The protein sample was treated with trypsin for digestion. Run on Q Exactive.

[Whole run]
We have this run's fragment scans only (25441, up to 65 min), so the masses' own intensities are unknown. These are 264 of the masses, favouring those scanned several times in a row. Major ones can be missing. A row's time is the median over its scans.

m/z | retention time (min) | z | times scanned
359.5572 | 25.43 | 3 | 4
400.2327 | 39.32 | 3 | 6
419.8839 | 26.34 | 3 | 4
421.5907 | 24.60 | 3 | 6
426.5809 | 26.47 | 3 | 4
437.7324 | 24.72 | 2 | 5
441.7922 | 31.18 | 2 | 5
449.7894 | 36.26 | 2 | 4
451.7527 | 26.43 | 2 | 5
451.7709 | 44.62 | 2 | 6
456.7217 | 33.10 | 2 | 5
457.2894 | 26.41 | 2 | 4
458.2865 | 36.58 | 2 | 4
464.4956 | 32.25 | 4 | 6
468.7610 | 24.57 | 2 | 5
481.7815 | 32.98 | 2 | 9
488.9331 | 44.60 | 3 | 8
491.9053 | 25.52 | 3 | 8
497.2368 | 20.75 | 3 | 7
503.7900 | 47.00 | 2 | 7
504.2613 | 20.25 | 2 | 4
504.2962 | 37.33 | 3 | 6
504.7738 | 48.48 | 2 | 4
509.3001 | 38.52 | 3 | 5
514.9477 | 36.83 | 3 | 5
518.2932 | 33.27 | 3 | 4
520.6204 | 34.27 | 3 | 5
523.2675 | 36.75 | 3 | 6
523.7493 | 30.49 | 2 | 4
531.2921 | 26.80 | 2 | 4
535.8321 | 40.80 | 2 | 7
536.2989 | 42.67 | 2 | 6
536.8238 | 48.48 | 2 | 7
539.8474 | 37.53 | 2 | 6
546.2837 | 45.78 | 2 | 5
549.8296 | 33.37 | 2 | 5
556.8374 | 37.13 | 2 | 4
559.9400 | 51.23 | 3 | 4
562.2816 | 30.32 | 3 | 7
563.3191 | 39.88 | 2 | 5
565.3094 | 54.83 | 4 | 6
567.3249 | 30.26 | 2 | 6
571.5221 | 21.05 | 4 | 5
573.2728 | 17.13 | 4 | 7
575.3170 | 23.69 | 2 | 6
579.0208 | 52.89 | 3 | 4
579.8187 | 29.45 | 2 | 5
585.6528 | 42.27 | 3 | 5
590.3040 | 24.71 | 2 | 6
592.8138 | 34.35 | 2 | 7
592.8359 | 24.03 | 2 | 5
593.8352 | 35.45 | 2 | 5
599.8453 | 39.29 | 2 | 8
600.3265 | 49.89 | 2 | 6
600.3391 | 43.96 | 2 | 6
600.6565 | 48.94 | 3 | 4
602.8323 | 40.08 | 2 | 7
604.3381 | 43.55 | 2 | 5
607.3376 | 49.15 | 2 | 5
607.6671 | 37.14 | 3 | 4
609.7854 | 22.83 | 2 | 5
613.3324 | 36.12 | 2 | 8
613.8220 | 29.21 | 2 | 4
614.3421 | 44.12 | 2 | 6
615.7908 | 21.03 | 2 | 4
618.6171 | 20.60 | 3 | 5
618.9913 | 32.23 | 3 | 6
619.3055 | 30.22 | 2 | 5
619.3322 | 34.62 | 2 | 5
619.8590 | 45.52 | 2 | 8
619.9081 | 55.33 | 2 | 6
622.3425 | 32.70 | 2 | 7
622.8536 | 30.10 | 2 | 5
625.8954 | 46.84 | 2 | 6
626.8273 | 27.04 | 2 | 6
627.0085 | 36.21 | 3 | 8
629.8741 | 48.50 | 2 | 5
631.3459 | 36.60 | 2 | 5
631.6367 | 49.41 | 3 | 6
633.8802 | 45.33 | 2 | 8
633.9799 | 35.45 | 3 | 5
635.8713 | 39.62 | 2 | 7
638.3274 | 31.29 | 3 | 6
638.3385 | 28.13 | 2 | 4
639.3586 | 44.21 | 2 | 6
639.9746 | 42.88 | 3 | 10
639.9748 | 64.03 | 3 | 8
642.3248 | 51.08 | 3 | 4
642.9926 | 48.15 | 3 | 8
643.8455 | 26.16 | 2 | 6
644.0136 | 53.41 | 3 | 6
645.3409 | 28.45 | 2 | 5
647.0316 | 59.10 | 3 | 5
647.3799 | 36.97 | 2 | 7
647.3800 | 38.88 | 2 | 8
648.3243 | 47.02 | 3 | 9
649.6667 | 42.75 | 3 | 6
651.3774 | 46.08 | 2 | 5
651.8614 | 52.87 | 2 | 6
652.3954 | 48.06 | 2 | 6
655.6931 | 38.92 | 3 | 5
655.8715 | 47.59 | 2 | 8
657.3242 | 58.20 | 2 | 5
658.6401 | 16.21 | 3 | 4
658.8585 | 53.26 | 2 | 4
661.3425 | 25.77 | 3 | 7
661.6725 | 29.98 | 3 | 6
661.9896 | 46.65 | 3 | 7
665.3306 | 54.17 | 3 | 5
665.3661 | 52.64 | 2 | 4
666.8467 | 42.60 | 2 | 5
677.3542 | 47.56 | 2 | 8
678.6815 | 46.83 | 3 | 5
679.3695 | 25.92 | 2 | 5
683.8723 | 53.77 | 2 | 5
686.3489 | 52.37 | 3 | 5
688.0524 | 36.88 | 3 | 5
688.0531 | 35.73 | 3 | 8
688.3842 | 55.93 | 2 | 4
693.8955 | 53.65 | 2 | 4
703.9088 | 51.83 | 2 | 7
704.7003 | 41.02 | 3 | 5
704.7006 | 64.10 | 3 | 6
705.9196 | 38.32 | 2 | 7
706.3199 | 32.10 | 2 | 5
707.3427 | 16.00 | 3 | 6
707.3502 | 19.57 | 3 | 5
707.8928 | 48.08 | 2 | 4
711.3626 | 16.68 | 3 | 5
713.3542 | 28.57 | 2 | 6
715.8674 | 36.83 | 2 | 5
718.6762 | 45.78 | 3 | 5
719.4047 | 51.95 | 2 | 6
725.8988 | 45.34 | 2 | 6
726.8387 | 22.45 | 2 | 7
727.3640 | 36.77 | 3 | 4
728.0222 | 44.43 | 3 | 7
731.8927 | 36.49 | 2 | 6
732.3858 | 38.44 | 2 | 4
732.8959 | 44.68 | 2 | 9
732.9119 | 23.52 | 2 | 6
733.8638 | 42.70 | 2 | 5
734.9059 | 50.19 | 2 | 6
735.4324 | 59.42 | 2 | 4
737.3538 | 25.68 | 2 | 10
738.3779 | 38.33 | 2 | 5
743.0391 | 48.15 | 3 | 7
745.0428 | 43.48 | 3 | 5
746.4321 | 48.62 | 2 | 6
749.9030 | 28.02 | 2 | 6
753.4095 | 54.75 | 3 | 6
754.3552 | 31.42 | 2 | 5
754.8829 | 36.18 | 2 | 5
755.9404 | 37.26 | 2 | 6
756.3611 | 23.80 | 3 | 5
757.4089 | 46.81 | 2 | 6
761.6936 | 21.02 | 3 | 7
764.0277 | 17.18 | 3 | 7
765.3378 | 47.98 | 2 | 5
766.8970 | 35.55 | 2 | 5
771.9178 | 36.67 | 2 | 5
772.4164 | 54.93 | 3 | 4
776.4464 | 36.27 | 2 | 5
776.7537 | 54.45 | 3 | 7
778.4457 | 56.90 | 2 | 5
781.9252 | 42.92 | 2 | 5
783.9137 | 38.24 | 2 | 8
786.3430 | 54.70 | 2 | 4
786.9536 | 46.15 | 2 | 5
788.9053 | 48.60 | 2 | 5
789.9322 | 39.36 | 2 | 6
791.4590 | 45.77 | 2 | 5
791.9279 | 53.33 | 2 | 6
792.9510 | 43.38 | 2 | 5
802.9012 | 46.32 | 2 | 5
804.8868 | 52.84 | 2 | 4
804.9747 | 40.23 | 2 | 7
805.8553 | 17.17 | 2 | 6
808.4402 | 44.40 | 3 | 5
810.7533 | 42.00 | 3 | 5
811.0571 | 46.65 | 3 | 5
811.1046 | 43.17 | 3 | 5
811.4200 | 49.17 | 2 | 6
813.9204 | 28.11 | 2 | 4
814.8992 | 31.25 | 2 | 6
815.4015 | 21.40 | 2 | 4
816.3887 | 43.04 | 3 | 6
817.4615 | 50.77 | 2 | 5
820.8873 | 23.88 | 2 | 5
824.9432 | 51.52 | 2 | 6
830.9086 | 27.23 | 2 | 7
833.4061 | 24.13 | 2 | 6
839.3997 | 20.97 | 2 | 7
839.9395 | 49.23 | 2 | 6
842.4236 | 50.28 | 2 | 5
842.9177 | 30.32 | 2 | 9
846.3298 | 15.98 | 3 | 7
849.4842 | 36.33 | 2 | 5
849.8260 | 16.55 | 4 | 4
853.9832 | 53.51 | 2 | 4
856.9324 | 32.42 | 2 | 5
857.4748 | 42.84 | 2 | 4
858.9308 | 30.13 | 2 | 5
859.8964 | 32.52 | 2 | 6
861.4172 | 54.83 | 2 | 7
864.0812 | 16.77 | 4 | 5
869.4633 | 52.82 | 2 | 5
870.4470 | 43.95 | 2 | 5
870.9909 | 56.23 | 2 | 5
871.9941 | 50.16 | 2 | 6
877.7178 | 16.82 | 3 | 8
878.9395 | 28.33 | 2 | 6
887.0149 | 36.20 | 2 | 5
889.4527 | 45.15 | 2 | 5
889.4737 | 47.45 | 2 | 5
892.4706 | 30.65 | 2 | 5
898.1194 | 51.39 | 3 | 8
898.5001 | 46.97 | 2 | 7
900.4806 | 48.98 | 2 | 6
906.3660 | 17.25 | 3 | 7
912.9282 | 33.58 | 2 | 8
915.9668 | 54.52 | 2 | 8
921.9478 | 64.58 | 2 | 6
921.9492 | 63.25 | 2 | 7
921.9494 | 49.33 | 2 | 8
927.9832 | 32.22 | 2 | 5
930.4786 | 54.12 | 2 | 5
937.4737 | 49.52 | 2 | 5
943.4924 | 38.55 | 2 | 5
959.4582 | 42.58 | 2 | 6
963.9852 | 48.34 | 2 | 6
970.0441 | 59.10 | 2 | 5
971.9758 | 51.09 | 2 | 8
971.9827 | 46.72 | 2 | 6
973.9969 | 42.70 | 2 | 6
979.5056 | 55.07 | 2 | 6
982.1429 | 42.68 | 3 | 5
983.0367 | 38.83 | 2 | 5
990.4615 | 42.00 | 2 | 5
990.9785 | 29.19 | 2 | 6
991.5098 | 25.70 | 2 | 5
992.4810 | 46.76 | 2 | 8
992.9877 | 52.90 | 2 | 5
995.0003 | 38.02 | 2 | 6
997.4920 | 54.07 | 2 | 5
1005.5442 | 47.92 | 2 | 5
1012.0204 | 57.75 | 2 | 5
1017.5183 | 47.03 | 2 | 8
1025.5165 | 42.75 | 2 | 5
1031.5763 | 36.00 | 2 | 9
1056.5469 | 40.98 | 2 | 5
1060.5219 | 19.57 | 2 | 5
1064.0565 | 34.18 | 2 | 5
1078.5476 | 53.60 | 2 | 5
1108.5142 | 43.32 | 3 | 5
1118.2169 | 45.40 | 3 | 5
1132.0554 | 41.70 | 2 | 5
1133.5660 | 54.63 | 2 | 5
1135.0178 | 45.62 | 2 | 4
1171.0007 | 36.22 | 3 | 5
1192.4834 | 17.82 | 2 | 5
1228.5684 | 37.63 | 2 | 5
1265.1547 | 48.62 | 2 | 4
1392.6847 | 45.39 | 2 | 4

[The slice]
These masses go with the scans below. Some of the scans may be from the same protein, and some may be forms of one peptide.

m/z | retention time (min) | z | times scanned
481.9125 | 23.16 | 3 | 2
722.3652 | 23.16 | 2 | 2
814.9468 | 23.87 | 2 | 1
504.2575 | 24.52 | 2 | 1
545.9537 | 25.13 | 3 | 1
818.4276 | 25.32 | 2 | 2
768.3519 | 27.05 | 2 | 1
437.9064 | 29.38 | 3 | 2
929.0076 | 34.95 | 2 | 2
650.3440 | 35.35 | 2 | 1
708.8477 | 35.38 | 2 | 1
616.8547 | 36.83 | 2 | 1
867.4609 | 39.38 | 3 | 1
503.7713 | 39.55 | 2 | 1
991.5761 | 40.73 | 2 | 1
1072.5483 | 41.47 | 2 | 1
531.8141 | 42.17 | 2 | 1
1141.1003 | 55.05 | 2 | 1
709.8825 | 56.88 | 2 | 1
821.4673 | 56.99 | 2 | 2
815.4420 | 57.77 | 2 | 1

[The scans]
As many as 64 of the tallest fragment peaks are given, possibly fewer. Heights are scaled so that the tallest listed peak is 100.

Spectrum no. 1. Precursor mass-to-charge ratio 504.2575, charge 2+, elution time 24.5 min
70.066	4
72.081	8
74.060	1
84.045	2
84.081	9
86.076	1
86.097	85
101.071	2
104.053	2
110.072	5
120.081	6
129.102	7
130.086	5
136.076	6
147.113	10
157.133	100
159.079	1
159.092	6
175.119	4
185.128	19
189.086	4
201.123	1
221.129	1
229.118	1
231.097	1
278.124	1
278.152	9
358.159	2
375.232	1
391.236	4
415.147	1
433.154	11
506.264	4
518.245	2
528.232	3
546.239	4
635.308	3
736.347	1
Match: AISTEDLMK (99%)
Matched peaks: 74.060 [imm T] | 84.045 [imm E-H2O] | 84.081 [imm K-NH3] | 86.097 [imm L/I] | 104.053 [imm M] | 129.102 [y1-H2O] | 130.086 [y1-NH3] | 147.113 [y1] | 157.133 [a2] | 185.128 [b2] | 189.086 [internal ST] | 201.123 [internal IS] | 229.118 [internal DL] | 231.097 [internal TE] | 278.152 [y2] | 358.159 [internal EDL] | 391.236 [y3] | 433.154 [internal STED] | 506.264 [y4] | 635.308 [y5] | 736.347 [y6]

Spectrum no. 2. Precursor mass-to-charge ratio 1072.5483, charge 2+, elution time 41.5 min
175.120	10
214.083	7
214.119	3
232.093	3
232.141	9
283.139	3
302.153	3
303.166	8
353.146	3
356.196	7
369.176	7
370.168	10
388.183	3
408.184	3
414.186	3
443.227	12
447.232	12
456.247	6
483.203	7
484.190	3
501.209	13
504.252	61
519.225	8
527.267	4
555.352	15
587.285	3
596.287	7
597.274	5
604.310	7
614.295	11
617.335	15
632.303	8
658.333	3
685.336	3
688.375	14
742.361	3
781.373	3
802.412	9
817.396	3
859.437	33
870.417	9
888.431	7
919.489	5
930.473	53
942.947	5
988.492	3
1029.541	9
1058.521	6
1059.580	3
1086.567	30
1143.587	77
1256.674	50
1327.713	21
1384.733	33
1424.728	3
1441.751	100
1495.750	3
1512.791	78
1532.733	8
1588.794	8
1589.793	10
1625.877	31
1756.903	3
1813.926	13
Match: unassigned

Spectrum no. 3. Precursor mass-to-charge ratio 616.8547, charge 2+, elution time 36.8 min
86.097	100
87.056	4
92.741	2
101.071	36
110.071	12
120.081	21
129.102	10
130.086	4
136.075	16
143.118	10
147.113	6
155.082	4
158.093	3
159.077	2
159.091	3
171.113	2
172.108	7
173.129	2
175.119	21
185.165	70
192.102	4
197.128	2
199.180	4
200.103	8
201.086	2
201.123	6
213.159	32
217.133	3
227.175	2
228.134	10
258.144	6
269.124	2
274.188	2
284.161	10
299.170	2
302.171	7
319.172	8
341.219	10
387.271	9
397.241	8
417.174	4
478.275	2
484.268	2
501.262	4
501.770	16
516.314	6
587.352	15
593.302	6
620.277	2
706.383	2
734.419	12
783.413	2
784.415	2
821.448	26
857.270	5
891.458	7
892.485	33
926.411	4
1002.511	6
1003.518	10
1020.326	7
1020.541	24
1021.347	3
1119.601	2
Match: IVQASFAELVR (99%)
Matched peaks: 86.097 [imm L/I] | 101.071 [imm Q] | 120.081 [imm F] | 158.093 [y1-NH3] | 159.077 [internal AS] | 172.108 [internal QA-CO] | 175.119 [y1] | 185.165 [a2] | 200.103 [internal QA] | 201.086 [internal AE] | 213.159 [b2] | 228.134 [internal VQ] | 274.188 [y2] | 299.170 [internal VQA] | 341.219 [b3] | 387.271 [y3] | 501.770 [y9-H2O++] | 516.314 [y4] | 587.352 [y5] | 734.419 [y6] | 821.448 [y7] | 892.485 [y8] | 1003.518 [y9-NH3] | 1020.541 [y9] | 1119.601 [y10]

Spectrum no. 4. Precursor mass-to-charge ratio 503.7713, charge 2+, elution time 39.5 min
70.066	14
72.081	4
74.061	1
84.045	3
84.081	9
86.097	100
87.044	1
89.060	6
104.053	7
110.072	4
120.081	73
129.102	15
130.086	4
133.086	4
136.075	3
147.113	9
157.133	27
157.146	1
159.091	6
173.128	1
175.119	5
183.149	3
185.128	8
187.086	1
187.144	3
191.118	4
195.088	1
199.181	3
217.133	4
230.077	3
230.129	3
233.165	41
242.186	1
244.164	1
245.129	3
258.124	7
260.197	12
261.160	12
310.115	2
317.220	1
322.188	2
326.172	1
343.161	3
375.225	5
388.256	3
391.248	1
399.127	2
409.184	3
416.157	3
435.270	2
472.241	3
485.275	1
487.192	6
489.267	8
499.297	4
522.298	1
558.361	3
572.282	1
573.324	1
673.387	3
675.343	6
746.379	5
Match: LFAWNDLK (99%)
Matched peaks: 84.081 [imm K-NH3] | 86.097 [imm L/I] | 120.081 [imm F] | 129.102 [y1-H2O] | 130.086 [y1-NH3] | 147.113 [y1] | 159.091 [imm W] | 230.077 [internal ND] | 230.129 [internal AW-CO] | 233.165 [a2] | 242.186 [y2-H2O] | 258.124 [internal AW] | 260.197 [y2] | 261.160 [b2] | 343.161 [internal NDL] | 375.225 [y3] | 416.157 [internal WND] | 472.241 [y4-NH3] | 487.192 [internal AWND] | 489.267 [y4] | 675.343 [y5] | 746.379 [y6]

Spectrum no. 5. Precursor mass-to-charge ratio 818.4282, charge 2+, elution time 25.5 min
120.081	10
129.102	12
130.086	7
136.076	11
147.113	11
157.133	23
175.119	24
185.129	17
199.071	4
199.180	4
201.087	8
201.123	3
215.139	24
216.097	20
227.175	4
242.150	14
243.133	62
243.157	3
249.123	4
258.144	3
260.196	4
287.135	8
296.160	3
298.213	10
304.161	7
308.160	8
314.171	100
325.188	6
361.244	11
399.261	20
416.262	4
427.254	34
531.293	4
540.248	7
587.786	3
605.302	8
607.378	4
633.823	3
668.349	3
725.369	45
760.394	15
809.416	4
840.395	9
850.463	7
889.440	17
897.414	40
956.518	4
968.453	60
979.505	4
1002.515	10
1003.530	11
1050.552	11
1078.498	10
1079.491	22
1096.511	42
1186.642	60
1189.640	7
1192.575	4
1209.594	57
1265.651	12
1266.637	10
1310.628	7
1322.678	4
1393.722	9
Match: LEAILQAGDGHNLER (99%)
Matched peaks: 157.133 [internal AI-CO] | 175.119 [y1] | 185.129 [internal AI] | 199.180 [internal IL-CO] | 201.087 [internal EA] | 215.139 [a2] | 227.175 [internal IL] | 242.150 [internal LQ] | 243.133 [b2] | 287.135 [y2-NH3] | 296.160 [b3-H2O] | 298.213 [internal AIL] | 304.161 [y2] | 314.171 [b3] | 399.261 [a4] | 427.254 [b4] | 531.293 [y4] | 540.248 [y10-NH3++] | 605.302 [y11++] | 668.349 [y5] | 725.369 [y6] | 809.416 [prec-H2O++] | 840.395 [y7] | 897.414 [y8] | 968.453 [y9] | 1078.498 [y10-H2O] | 1079.491 [y10-NH3] | 1096.511 [y10] | 1192.575 [y11-NH3] | 1209.594 [y11] | 1322.678 [y12] | 1393.722 [y13]

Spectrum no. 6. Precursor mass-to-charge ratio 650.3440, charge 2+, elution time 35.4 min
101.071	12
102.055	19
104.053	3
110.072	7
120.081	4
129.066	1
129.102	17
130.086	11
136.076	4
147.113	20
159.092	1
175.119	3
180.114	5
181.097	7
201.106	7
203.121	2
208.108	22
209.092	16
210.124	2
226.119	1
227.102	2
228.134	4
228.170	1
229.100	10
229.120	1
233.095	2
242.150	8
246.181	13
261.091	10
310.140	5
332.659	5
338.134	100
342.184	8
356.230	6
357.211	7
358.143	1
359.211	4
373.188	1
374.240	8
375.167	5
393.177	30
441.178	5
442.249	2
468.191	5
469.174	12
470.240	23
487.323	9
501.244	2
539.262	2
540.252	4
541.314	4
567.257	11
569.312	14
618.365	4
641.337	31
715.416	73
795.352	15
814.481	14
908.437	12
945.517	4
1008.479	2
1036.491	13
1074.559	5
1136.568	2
Match: QPEMVPMLQVK (99%)
Matched peaks: 101.071 [a1] | 102.055 [imm E] | 104.053 [imm M] | 129.102 [y1-H2O] | 130.086 [y1-NH3] | 147.113 [y1] | 201.106 [internal PM-CO] | 208.108 [b2-H2O] | 209.092 [b2-NH3] | 226.119 [b2] | 227.102 [internal PE] | 228.134 [internal QV] | 228.170 [y2-H2O] | 229.100 [internal PM] | 233.095 [internal EM-CO] | 242.150 [internal LQ] | 246.181 [y2] | 261.091 [internal EM] | 338.134 [b3-NH3] | 342.184 [internal PML] | 356.230 [y3-H2O] | 357.211 [y3-NH3] | 358.143 [internal PEM] | 373.188 [internal MLQ] | 374.240 [y3] | 468.191 [b4-H2O] | 469.174 [b4-NH3] | 470.240 [internal PMLQ] | 487.323 [y4] | 567.257 [b5-H2O] | 569.312 [internal PMLQV] | 618.365 [y5] | 641.337 [prec-H2O++] | 715.416 [y6] | 795.352 [b7-H2O] | 814.481 [y7] | 908.437 [b8-H2O] | 945.517 [y8] | 1036.491 [b9-H2O] | 1074.559 [y9]

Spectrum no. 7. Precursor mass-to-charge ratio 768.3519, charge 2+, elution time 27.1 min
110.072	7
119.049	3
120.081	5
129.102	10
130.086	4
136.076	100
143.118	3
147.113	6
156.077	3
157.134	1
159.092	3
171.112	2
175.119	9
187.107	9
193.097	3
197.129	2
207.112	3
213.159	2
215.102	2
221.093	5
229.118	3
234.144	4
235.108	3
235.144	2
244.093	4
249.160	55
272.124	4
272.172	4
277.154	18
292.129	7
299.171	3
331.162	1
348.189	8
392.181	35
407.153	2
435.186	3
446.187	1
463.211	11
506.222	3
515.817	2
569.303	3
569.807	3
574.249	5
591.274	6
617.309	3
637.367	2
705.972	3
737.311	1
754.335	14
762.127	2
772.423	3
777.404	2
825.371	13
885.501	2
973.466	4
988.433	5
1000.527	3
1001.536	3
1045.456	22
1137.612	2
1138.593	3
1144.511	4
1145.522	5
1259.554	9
Match: YLDVGYAYQDNSK (99%)
Matched peaks: 129.102 [y1-H2O] | 130.086 [y1-NH3] | 136.076 [imm Y] | 147.113 [y1] | 187.107 [internal DV-CO] | 193.097 [internal GY-CO] | 207.112 [internal YA-CO] | 215.102 [internal DV] | 221.093 [internal GY] | 229.118 [internal LD] | 234.144 [y2] | 235.108 [internal YA] | 244.093 [internal QD] | 249.160 [a2] | 272.124 [internal DVG] | 277.154 [b2] | 292.129 [internal YQ] | 331.162 [y3-NH3] | 348.189 [y3] | 392.181 [b3] | 407.153 [internal YQD] | 435.186 [internal DVGY] | 446.187 [y4-NH3] | 463.211 [y4] | 574.249 [y5-NH3] | 591.274 [y5] | 737.311 [y6-NH3] | 754.335 [y6] | 825.371 [y7] | 988.433 [y8] | 1045.456 [y9] | 1259.554 [y11]

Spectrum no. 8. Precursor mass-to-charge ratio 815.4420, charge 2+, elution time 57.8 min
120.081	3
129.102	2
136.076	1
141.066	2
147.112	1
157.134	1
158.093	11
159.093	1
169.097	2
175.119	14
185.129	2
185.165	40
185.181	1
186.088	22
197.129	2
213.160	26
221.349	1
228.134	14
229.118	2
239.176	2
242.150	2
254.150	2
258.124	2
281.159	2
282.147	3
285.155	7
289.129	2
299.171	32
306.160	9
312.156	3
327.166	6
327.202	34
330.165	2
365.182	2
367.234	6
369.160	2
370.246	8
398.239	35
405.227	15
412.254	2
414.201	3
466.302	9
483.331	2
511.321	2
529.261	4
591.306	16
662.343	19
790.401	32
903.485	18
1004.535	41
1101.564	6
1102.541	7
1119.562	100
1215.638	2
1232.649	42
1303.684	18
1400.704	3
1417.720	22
Match: VLNAIDTLQAWVMR (99%)
Matched peaks: 157.134 [internal AI-CO] | 158.093 [y1-NH3] | 159.093 [imm W] | 175.119 [y1] | 185.129 [internal AI] | 185.165 [a2] | 186.088 [internal NA] | 213.160 [b2] | 228.134 [internal LN] | 229.118 [internal ID] | 242.150 [internal LQ] | 258.124 [internal AW] | 289.129 [y2-NH3] | 299.171 [internal LNA] | 306.160 [y2] | 312.156 [internal IDT-H2O] | 327.202 [b3] | 330.165 [internal IDT] | 370.246 [a4] | 398.239 [b4] | 405.227 [y3] | 412.254 [internal LNAI] | 414.201 [internal NAID] | 483.331 [a5] | 511.321 [b5] | 591.306 [y4] | 662.343 [y5] | 790.401 [y6] | 903.485 [y7] | 1004.535 [y8] | 1102.541 [y9-NH3] | 1119.562 [y9] | 1232.649 [y10] | 1303.684 [y11] | 1400.704 [y12-NH3] | 1417.720 [y12]

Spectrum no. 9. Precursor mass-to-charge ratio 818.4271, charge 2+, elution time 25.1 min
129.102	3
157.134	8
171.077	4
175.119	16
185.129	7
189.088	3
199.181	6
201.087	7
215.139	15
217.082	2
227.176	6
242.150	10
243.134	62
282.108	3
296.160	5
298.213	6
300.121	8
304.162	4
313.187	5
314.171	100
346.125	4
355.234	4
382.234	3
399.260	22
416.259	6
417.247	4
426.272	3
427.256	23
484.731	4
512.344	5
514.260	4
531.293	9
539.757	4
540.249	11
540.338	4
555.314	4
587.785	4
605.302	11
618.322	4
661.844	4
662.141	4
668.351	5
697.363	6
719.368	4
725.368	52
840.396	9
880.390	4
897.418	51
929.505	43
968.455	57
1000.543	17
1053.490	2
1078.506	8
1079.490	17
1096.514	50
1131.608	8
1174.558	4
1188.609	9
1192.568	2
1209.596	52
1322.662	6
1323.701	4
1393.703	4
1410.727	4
Same precursor as scan 5 and at about the same time. Recurring here: scan 5's y5, y6, y7, y8, y9, y10, y11 and y11++.
Match: LEAILQAGDGHNLER (99%)
Matched peaks: 157.134 [internal AI-CO] | 175.119 [y1] | 185.129 [internal AI] | 199.181 [internal IL-CO] | 201.087 [internal EA] | 215.139 [a2] | 227.176 [internal IL] | 242.150 [internal LQ] | 243.134 [b2] | 296.160 [b3-H2O] | 298.213 [internal AIL] | 304.162 [y2] | 313.187 [internal LQA] | 314.171 [b3] | 355.234 [internal ILQ] | 399.260 [a4] | 417.247 [y3] | 426.272 [internal AILQ] | 427.256 [b4] | 484.731 [y9++] | 512.344 [a5] | 514.260 [y4-NH3] | 531.293 [y4] | 539.757 [y10-H2O++] | 540.249 [y10-NH3++] | 540.338 [b5] | 605.302 [y11++] | 661.844 [y12++] | 668.351 [y5] | 697.363 [y13++] | 725.368 [y6] | 840.396 [y7] | 880.390 [y8-NH3] | 897.418 [y8] | 968.455 [y9] | 1078.506 [y10-H2O] | 1079.490 [y10-NH3] | 1096.514 [y10] | 1192.568 [y11-NH3] | 1209.596 [y11]

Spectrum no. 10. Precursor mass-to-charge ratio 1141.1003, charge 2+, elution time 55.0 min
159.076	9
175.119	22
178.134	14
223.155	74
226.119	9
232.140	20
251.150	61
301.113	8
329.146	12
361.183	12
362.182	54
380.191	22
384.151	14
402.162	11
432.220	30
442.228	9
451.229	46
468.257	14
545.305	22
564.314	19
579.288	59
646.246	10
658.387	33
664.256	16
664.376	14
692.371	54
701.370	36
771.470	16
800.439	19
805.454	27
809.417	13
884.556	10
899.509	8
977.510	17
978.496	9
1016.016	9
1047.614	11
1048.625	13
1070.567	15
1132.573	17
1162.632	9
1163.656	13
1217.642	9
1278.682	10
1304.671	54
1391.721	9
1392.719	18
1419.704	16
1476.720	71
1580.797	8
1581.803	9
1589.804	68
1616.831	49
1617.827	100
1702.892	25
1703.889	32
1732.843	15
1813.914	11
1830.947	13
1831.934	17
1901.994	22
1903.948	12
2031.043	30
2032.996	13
Match: HIEAQILGDSFGNVVHLFER (90%)
Matched peaks: 175.119 [y1] | 223.155 [a2] | 251.150 [b2] | 329.146 [internal EAQ] | 362.182 [b3-H2O] | 380.191 [b3] | 442.228 [internal IEAQ] | 451.229 [b4] | 564.314 [y4] | 579.288 [b5] | 664.376 [a6] | 692.371 [b6] | 701.370 [y5] | 800.439 [y6] | 805.454 [b7] | 899.509 [y7] | 977.510 [b9] | 1016.016 [y18++] | 1070.567 [y9] | 1132.573 [prec-NH3++] | 1217.642 [y10] | 1304.671 [y11] | 1419.704 [y12] | 1476.720 [y13] | 1580.797 [b15] | 1581.803 [b15 13C] | 1589.804 [y14] | 1702.892 [y15] | 1703.889 [y15 13C] | 1813.914 [b17-NH3] | 1830.947 [b17] | 1901.994 [y17] | 2031.043 [y18]

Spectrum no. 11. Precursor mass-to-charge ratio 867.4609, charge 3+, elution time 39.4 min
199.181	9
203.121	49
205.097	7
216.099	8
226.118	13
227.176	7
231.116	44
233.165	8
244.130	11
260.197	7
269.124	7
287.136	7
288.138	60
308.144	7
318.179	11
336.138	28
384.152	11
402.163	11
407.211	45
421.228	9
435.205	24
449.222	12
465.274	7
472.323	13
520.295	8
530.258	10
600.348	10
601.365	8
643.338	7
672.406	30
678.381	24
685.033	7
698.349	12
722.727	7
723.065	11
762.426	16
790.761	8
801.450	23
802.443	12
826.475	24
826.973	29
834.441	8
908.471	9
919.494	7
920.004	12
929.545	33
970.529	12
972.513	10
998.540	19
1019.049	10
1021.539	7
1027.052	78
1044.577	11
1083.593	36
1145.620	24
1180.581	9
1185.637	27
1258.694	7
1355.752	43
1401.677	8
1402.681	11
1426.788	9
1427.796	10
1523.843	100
Match: VMGFIGGTADKPAPITDKEAEAILR (99%)
Matched peaks: 199.181 [internal IL-CO] | 203.121 [a2] | 205.097 [internal GF] | 216.099 [internal GGT] | 227.176 [internal IL] | 231.116 [b2] | 244.130 [internal DK] | 287.136 [internal GGTA] | 288.138 [b3] | 318.179 [internal GFI] | 336.138 [internal MGF] | 407.211 [a4] | 435.205 [b4] | 449.222 [internal MGFI] | 465.274 [y8++] | 472.323 [y4] | 601.365 [y5] | 672.406 [y6] | 678.381 [y12++] | 762.426 [y14++] | 790.761 [y23+++] | 801.450 [y7] | 826.475 [y15++] | 826.973 [y15++ 13C] | 834.441 [y24+++] | 919.494 [y17++] | 929.545 [y8] | 998.540 [y19++] | 1027.052 [y20++] | 1044.577 [y9] | 1083.593 [y21++] | 1145.620 [y10] | 1185.637 [y23++] | 1258.694 [y11] | 1355.752 [y12] | 1426.788 [y13] | 1427.796 [y13 13C] | 1523.843 [y14]

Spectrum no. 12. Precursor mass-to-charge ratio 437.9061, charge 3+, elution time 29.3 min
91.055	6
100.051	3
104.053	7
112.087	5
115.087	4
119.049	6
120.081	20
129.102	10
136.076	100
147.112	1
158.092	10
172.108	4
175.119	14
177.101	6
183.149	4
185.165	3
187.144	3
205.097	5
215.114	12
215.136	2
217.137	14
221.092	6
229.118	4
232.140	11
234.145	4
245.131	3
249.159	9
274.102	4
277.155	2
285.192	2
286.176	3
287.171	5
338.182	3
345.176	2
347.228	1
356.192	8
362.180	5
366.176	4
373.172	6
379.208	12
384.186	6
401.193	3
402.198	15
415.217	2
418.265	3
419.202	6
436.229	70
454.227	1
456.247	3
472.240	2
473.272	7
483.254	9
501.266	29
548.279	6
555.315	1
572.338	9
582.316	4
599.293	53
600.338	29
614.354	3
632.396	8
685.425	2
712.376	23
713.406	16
Match: KGTDVVLYGFGR (99%)
Matched peaks: 112.087 [imm R-NH3] | 120.081 [imm F] | 136.076 [imm Y] | 158.092 [y1-NH3] | 175.119 [y1] | 177.101 [internal GF-CO] | 205.097 [internal GF] | 215.114 [y2-NH3] | 221.092 [internal YG] | 232.140 [y2] | 249.159 [internal LY-CO] | 274.102 [internal GTD] | 277.155 [internal LY] | 287.171 [b3] | 362.180 [y3-NH3] | 373.172 [internal GTDV] | 379.208 [y3] | 384.186 [b4-H2O] | 402.198 [b4] | 415.217 [internal TDVV] | 419.202 [y4-NH3] | 436.229 [y4] | 473.272 [a5] | 483.254 [b5-H2O] | 501.266 [b5] | 572.338 [a6] | 599.293 [y5] | 600.338 [b6] | 712.376 [y6]

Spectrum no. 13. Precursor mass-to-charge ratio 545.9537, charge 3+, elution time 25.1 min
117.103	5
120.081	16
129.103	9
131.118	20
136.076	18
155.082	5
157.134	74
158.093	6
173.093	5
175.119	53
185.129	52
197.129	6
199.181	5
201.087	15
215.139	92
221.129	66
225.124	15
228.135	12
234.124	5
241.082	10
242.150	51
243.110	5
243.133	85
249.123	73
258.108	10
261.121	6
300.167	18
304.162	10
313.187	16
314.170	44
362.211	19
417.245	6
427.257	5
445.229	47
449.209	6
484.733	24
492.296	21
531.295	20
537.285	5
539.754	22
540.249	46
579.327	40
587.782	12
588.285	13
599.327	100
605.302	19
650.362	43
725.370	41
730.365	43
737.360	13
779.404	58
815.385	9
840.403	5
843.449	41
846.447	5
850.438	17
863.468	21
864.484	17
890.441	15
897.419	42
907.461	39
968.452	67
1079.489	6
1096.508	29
The same neutral mass as scan 9, at another charge and at about the same time. The peaks in common include that scan's y4, y6, y7, y8, y9, y9++, y10 and y11++.
Match: LEAILQAGDGHNLER (99%)
Matched peaks: 158.093 [y1-NH3] | 175.119 [y1] | 215.139 [a2] | 225.124 [b2-H2O] | 243.133 [b2] | 304.162 [y2] | 313.187 [internal LQA] | 314.170 [b3] | 417.245 [y3] | 427.257 [b4] | 449.209 [y8++] | 484.733 [y9++] | 531.295 [y4] | 539.754 [y10-H2O++] | 540.249 [y10-NH3++] | 605.302 [y11++] | 725.370 [y6] | 840.403 [y7] | 897.419 [y8] | 968.452 [y9] | 1079.489 [y10-NH3] | 1096.508 [y10]

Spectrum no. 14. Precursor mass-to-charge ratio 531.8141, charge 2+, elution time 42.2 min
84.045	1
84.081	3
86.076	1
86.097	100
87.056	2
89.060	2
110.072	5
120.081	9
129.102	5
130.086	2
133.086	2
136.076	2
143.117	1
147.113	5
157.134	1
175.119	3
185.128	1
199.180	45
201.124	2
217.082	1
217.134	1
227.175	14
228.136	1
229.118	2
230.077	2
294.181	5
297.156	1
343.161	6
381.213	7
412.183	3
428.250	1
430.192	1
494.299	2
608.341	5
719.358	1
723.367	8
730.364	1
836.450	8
Match: LLIDNLSFK (99%)
Matched peaks: 84.081 [imm K-NH3] | 86.097 [imm L/I] | 87.056 [imm N] | 120.081 [imm F] | 129.102 [y1-H2O] | 130.086 [y1-NH3] | 147.113 [y1] | 199.180 [a2] | 201.124 [internal LS] | 227.175 [b2] | 228.136 [internal NL] | 229.118 [internal ID] | 230.077 [internal DN] | 294.181 [y2] | 343.161 [internal IDN] | 381.213 [y3] | 430.192 [internal DNLS] | 494.299 [y4] | 608.341 [y5] | 723.367 [y6] | 836.450 [y7]

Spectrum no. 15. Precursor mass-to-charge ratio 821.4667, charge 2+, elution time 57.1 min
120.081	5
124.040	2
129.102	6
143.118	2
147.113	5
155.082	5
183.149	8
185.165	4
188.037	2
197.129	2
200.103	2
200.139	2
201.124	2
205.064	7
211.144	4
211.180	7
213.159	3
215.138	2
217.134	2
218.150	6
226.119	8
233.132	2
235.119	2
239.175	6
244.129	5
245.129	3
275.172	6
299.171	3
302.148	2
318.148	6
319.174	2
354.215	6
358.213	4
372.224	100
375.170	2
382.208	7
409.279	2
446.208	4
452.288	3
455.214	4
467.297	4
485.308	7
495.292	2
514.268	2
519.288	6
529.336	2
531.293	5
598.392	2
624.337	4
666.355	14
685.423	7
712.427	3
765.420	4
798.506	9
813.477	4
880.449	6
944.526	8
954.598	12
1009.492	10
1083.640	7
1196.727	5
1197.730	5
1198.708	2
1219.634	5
Match: AGIGM[+15.9949]LEGVLSLIPGAK (99%)
Matched peaks: 129.102 [y1-H2O] | 147.113 [y1] | 155.082 [internal PG] | 183.149 [internal IP-CO] | 185.165 [internal VL-CO] | 200.139 [y2-H2O] | 201.124 [y2-NH3] | 205.064 [internal GM[+15.9949]] | 211.144 [internal IP] | 213.159 [internal VL] | 218.150 [y2] | 226.119 [internal PGA] | 275.172 [y3] | 299.171 [b4] | 318.148 [internal IGM[+15.9949]] | 354.215 [y4-H2O] | 372.224 [y4] | 375.170 [internal GIGM[+15.9949]] | 382.208 [b5-CH4SO] | 446.208 [b5] | 485.308 [y5] | 495.292 [b6-CH4SO] | 598.392 [y6] | 624.337 [b7-CH4SO] | 685.423 [y7] | 798.506 [y8] | 954.598 [y10] | 1083.640 [y11] | 1196.727 [y12] | 1197.730 [y12 13C]

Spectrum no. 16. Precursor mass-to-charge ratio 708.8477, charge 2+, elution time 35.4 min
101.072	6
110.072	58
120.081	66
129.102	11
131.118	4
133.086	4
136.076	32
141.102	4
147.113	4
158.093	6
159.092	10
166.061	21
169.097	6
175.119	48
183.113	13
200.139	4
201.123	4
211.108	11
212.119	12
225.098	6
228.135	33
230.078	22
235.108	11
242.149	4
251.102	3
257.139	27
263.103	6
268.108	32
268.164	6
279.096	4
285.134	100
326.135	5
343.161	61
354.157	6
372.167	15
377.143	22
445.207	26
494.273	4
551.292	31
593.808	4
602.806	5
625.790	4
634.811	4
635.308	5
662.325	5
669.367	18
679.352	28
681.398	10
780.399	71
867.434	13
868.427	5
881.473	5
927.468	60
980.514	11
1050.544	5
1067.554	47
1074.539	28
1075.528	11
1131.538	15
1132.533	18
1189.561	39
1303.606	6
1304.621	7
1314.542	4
Match: INDFFATNGYVR (80%) or INDFFTANGYVR (20%)
Matched peaks (best match): 120.081 [imm F] | 136.076 [imm Y] | 158.093 [y1-NH3] | 175.119 [y1] | 200.139 [a2] | 211.108 [b2-NH3] | 228.135 [b2] | 230.078 [internal ND] | 235.108 [internal DF-CO] | 263.103 [internal DF] | 326.135 [b3-NH3] | 343.161 [b3] | 377.143 [internal NDF] | 494.273 [y4] | 780.399 [y7] | 927.468 [y8] | 1074.539 [y9] | 1189.561 [y10] | 1303.606 [y11]

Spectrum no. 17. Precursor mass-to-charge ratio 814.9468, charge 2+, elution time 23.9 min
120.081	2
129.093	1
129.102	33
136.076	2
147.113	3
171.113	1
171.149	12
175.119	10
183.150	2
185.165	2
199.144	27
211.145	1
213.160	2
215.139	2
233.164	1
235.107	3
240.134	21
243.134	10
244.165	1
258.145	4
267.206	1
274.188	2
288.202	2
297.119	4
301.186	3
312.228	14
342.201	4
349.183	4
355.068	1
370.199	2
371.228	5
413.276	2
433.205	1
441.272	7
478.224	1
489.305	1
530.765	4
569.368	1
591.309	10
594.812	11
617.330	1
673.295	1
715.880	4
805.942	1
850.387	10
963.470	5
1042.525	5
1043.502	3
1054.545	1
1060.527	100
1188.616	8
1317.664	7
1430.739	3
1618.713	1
Match: VVLEKPIGSDLESSR (99%)
Matched peaks: 171.113 [internal IG] | 171.149 [a2] | 175.119 [y1] | 183.150 [internal PI-CO] | 185.165 [internal VL-CO] | 199.144 [b2] | 211.145 [internal PI] | 213.160 [internal VL] | 215.139 [internal LE-CO] | 240.134 [internal EK-H2O] | 243.134 [internal LE] | 258.145 [internal EK] | 312.228 [b3] | 342.201 [internal VLE] | 349.183 [y3] | 371.228 [internal LEK] | 413.276 [a4] | 441.272 [b4] | 478.224 [y4] | 530.765 [y10++] | 569.368 [b5] | 591.309 [y5] | 594.812 [y11++] | 715.880 [y13++] | 805.942 [prec-H2O++] | 850.387 [y8] | 963.470 [y9] | 1042.525 [y10-H2O] | 1043.502 [y10-NH3] | 1060.527 [y10] | 1188.616 [y11] | 1317.664 [y12] | 1430.739 [y13]

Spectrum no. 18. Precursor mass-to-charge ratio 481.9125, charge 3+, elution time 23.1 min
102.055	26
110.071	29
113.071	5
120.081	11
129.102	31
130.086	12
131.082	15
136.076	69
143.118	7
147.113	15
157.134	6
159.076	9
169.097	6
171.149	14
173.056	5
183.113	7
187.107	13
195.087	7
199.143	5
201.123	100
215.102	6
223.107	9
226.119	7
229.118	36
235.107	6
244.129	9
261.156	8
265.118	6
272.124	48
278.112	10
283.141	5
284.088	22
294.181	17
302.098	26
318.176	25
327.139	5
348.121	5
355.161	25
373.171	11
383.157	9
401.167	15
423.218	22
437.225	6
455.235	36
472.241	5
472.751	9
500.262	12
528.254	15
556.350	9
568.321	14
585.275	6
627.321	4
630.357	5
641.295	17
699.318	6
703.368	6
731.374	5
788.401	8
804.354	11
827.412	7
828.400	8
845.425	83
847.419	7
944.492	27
Match: VEGDVVGGYLHGNK (99%)
Matched peaks: 102.055 [imm E] | 110.071 [imm H] | 129.102 [y1-H2O] | 130.086 [y1-NH3] | 131.082 [y2++] | 136.076 [imm Y] | 147.113 [y1] | 171.149 [internal VV-CO] | 173.056 [internal GD] | 187.107 [internal DV-CO] | 195.087 [internal HG] | 199.143 [internal VV] | 201.123 [a2] | 215.102 [internal DV] | 229.118 [b2] | 244.129 [y2-NH3] | 261.156 [y2] | 272.124 [internal GDV] | 278.112 [internal GGY] | 284.088 [internal EGD-H2O] | 302.098 [internal EGD] | 318.176 [y3] | 373.171 [a4] | 383.157 [b4-H2O] | 401.167 [b4] | 423.218 [y8++] | 437.225 [y4-H2O] | 455.235 [y4] | 472.751 [y9++] | 568.321 [y5] | 731.374 [y6] | 788.401 [y7] | 828.400 [y8-NH3] | 845.425 [y8] | 944.492 [y9]

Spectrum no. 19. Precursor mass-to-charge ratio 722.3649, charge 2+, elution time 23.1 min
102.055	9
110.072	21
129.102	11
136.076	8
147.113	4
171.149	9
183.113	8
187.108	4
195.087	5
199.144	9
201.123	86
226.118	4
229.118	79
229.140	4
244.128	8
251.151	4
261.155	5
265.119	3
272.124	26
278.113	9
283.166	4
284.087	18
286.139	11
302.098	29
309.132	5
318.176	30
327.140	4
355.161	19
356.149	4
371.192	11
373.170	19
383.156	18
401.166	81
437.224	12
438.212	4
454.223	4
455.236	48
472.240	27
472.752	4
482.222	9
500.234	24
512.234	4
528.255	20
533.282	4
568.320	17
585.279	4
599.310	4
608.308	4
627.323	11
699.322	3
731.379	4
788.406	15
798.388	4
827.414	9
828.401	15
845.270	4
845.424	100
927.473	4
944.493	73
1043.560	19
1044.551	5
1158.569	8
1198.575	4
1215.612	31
The same neutral mass as scan 18, at another charge and at about the same time. The peaks in common include scan 18's y3, y4, y5, y6, y7, y8, y9 and y9++.
Match: VEGDVVGGYLHGNK (99%)
Matched peaks: 102.055 [imm E] | 110.072 [imm H] | 129.102 [y1-H2O] | 136.076 [imm Y] | 147.113 [y1] | 171.149 [internal VV-CO] | 195.087 [internal HG] | 199.144 [internal VV] | 201.123 [a2] | 229.118 [b2] | 244.128 [y2-NH3] | 251.151 [internal LH] | 261.155 [y2] | 272.124 [internal GDV] | 278.113 [internal GGY] | 284.087 [internal EGD-H2O] | 286.139 [b3] | 302.098 [internal EGD] | 309.132 [internal HGN] | 318.176 [y3] | 371.192 [internal GDVV] | 373.170 [a4] | 383.156 [b4-H2O] | 401.166 [b4] | 437.224 [y4-H2O] | 438.212 [y4-NH3] | 455.236 [y4] | 472.240 [a5] | 472.752 [y9++] | 482.222 [b5-H2O] | 500.234 [b5] | 568.320 [y5] | 608.308 [y12++] | 731.379 [y6] | 788.406 [y7] | 828.401 [y8-NH3] | 845.424 [y8] | 927.473 [y9-NH3] | 944.493 [y9] | 1043.560 [y10] | 1198.575 [y12-NH3] | 1215.612 [y12]

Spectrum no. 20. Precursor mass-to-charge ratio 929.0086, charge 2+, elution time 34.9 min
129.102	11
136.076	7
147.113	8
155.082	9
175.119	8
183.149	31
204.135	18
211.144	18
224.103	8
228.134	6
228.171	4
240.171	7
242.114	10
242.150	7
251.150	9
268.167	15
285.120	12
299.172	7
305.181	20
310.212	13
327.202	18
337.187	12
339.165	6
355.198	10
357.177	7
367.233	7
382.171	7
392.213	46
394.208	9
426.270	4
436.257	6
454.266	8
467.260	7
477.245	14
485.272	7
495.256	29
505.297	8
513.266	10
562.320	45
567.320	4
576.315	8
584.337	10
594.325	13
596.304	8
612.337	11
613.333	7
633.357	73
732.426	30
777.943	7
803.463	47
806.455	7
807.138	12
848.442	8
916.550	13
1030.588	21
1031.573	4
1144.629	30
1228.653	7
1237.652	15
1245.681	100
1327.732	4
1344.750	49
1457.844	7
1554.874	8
Match: GTSGPIVTNNLAVAGLSTGK (99%)
Matched peaks: 129.102 [y1-H2O] | 147.113 [y1] | 155.082 [internal GP] | 183.149 [internal PI-CO] | 204.135 [y2] | 211.144 [internal PI] | 224.103 [internal SGP-H2O] | 228.134 [internal NL] | 242.114 [internal SGP] | 242.150 [internal AVA] | 268.167 [internal GPI] | 285.120 [b4-H2O] | 299.172 [internal NLA] | 305.181 [y3] | 310.212 [internal PIV] | 355.198 [internal SGPI] | 367.233 [internal GPIV] | 382.171 [b5-H2O] | 392.213 [y4] | 485.272 [a6] | 495.256 [b6-H2O] | 505.297 [y5] | 513.266 [b6] | 562.320 [y6] | 584.337 [a7] | 594.325 [b7-H2O] | 612.337 [b7] | 633.357 [y7] | 732.426 [y8] | 777.943 [y16++] | 803.463 [y9] | 806.455 [y17++] | 916.550 [y10] | 1030.588 [y11] | 1144.629 [y12] | 1228.653 [y13-NH3] | 1245.681 [y13] | 1327.732 [y14-NH3] | 1344.750 [y14] | 1457.844 [y15] | 1554.874 [y16]

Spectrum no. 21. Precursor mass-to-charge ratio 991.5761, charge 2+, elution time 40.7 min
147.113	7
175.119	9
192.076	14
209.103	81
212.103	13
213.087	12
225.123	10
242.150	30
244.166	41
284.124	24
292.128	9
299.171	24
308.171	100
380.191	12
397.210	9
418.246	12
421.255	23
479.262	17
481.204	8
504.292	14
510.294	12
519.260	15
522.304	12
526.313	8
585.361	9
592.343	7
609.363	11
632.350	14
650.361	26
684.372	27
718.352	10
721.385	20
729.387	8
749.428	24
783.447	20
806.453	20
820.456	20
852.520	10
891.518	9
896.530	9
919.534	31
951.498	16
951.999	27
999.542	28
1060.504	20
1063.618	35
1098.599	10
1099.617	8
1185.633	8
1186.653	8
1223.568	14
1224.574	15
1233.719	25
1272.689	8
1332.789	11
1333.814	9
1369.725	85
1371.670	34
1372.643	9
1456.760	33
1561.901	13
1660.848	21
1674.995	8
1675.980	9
Match: AHVLTQVGLPNPAVLEVPK (99%)
Matched peaks: 147.113 [y1] | 209.103 [b2] | 212.103 [internal PN] | 244.166 [y2] | 308.171 [b3] | 380.191 [internal PNPA] | 421.255 [b4] | 479.262 [internal PNPAV] | 504.292 [b5-H2O] | 510.294 [internal PAVLE] | 522.304 [b5] | 585.361 [y5] | 592.343 [internal PNPAVL] | 609.363 [internal PAVLEV] | 632.350 [b6-H2O] | 650.361 [b6] | 749.428 [b7] | 806.453 [b8] | 820.456 [b16++] | 852.520 [y8] | 919.534 [b9] | 1063.618 [y10] | 1233.719 [y12] | 1332.789 [y13] | 1561.901 [y15] | 1674.995 [y16]

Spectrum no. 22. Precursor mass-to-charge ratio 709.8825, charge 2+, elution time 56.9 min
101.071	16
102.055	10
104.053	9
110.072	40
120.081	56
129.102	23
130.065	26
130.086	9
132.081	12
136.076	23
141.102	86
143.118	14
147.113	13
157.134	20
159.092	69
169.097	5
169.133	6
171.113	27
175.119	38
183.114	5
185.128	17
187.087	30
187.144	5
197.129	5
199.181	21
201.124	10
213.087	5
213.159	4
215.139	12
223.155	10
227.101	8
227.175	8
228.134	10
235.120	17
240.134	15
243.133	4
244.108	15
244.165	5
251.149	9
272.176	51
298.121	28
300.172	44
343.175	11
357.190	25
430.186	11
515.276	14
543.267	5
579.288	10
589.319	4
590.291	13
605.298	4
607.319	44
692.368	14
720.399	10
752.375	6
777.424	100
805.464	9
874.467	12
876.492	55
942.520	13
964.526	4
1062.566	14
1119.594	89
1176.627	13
Match: LWGWVGLPTFSR (99%)
Matched peaks: 120.081 [imm F] | 143.118 [internal GL-CO] | 159.092 [imm W] | 171.113 [internal GL] | 175.119 [y1] | 244.108 [internal WG] | 272.176 [a2] | 300.172 [b2] | 343.175 [internal GWV] | 357.190 [b3] | 430.186 [internal WGW] | 515.276 [a4] | 543.267 [b4] | 589.319 [y5-H2O] | 590.291 [y5-NH3] | 607.319 [y5] | 720.399 [y6] | 777.424 [y7] | 876.492 [y8] | 1062.566 [y9] | 1119.594 [y10]

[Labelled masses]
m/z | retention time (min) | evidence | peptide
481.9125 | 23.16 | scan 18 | VEGDVVGGYLHGNK
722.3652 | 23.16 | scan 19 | VEGDVVGGYLHGNK
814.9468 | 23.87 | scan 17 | VVLEKPIGSDLESSR
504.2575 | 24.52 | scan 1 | AISTEDLMK
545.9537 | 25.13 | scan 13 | LEAILQAGDGHNLER
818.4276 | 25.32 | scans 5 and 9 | LEAILQAGDGHNLER
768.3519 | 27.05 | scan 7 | YLDVGYAYQDNSK
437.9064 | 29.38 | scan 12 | KGTDVVLYGFGR
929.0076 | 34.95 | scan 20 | GTSGPIVTNNLAVAGLSTGK
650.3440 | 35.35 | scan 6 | QPEMVPMLQVK
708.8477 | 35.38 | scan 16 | INDFFATNGYVR (uncertain)
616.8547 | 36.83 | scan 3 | IVQASFAELVR
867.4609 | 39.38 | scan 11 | VMGFIGGTADKPAPITDKEAEAILR
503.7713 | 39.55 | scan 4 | LFAWNDLK
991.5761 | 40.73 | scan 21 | AHVLTQVGLPNPAVLEVPK
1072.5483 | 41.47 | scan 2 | unlabelled
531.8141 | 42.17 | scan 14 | LLIDNLSFK
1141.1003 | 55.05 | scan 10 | HIEAQILGDSFGNVVHLFER
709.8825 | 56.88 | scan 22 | LWGWVGLPTFSR
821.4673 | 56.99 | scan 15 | AGIGM[+15.9949]LEGVLSLIPGAK
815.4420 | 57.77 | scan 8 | VLNAIDTLQAWVMR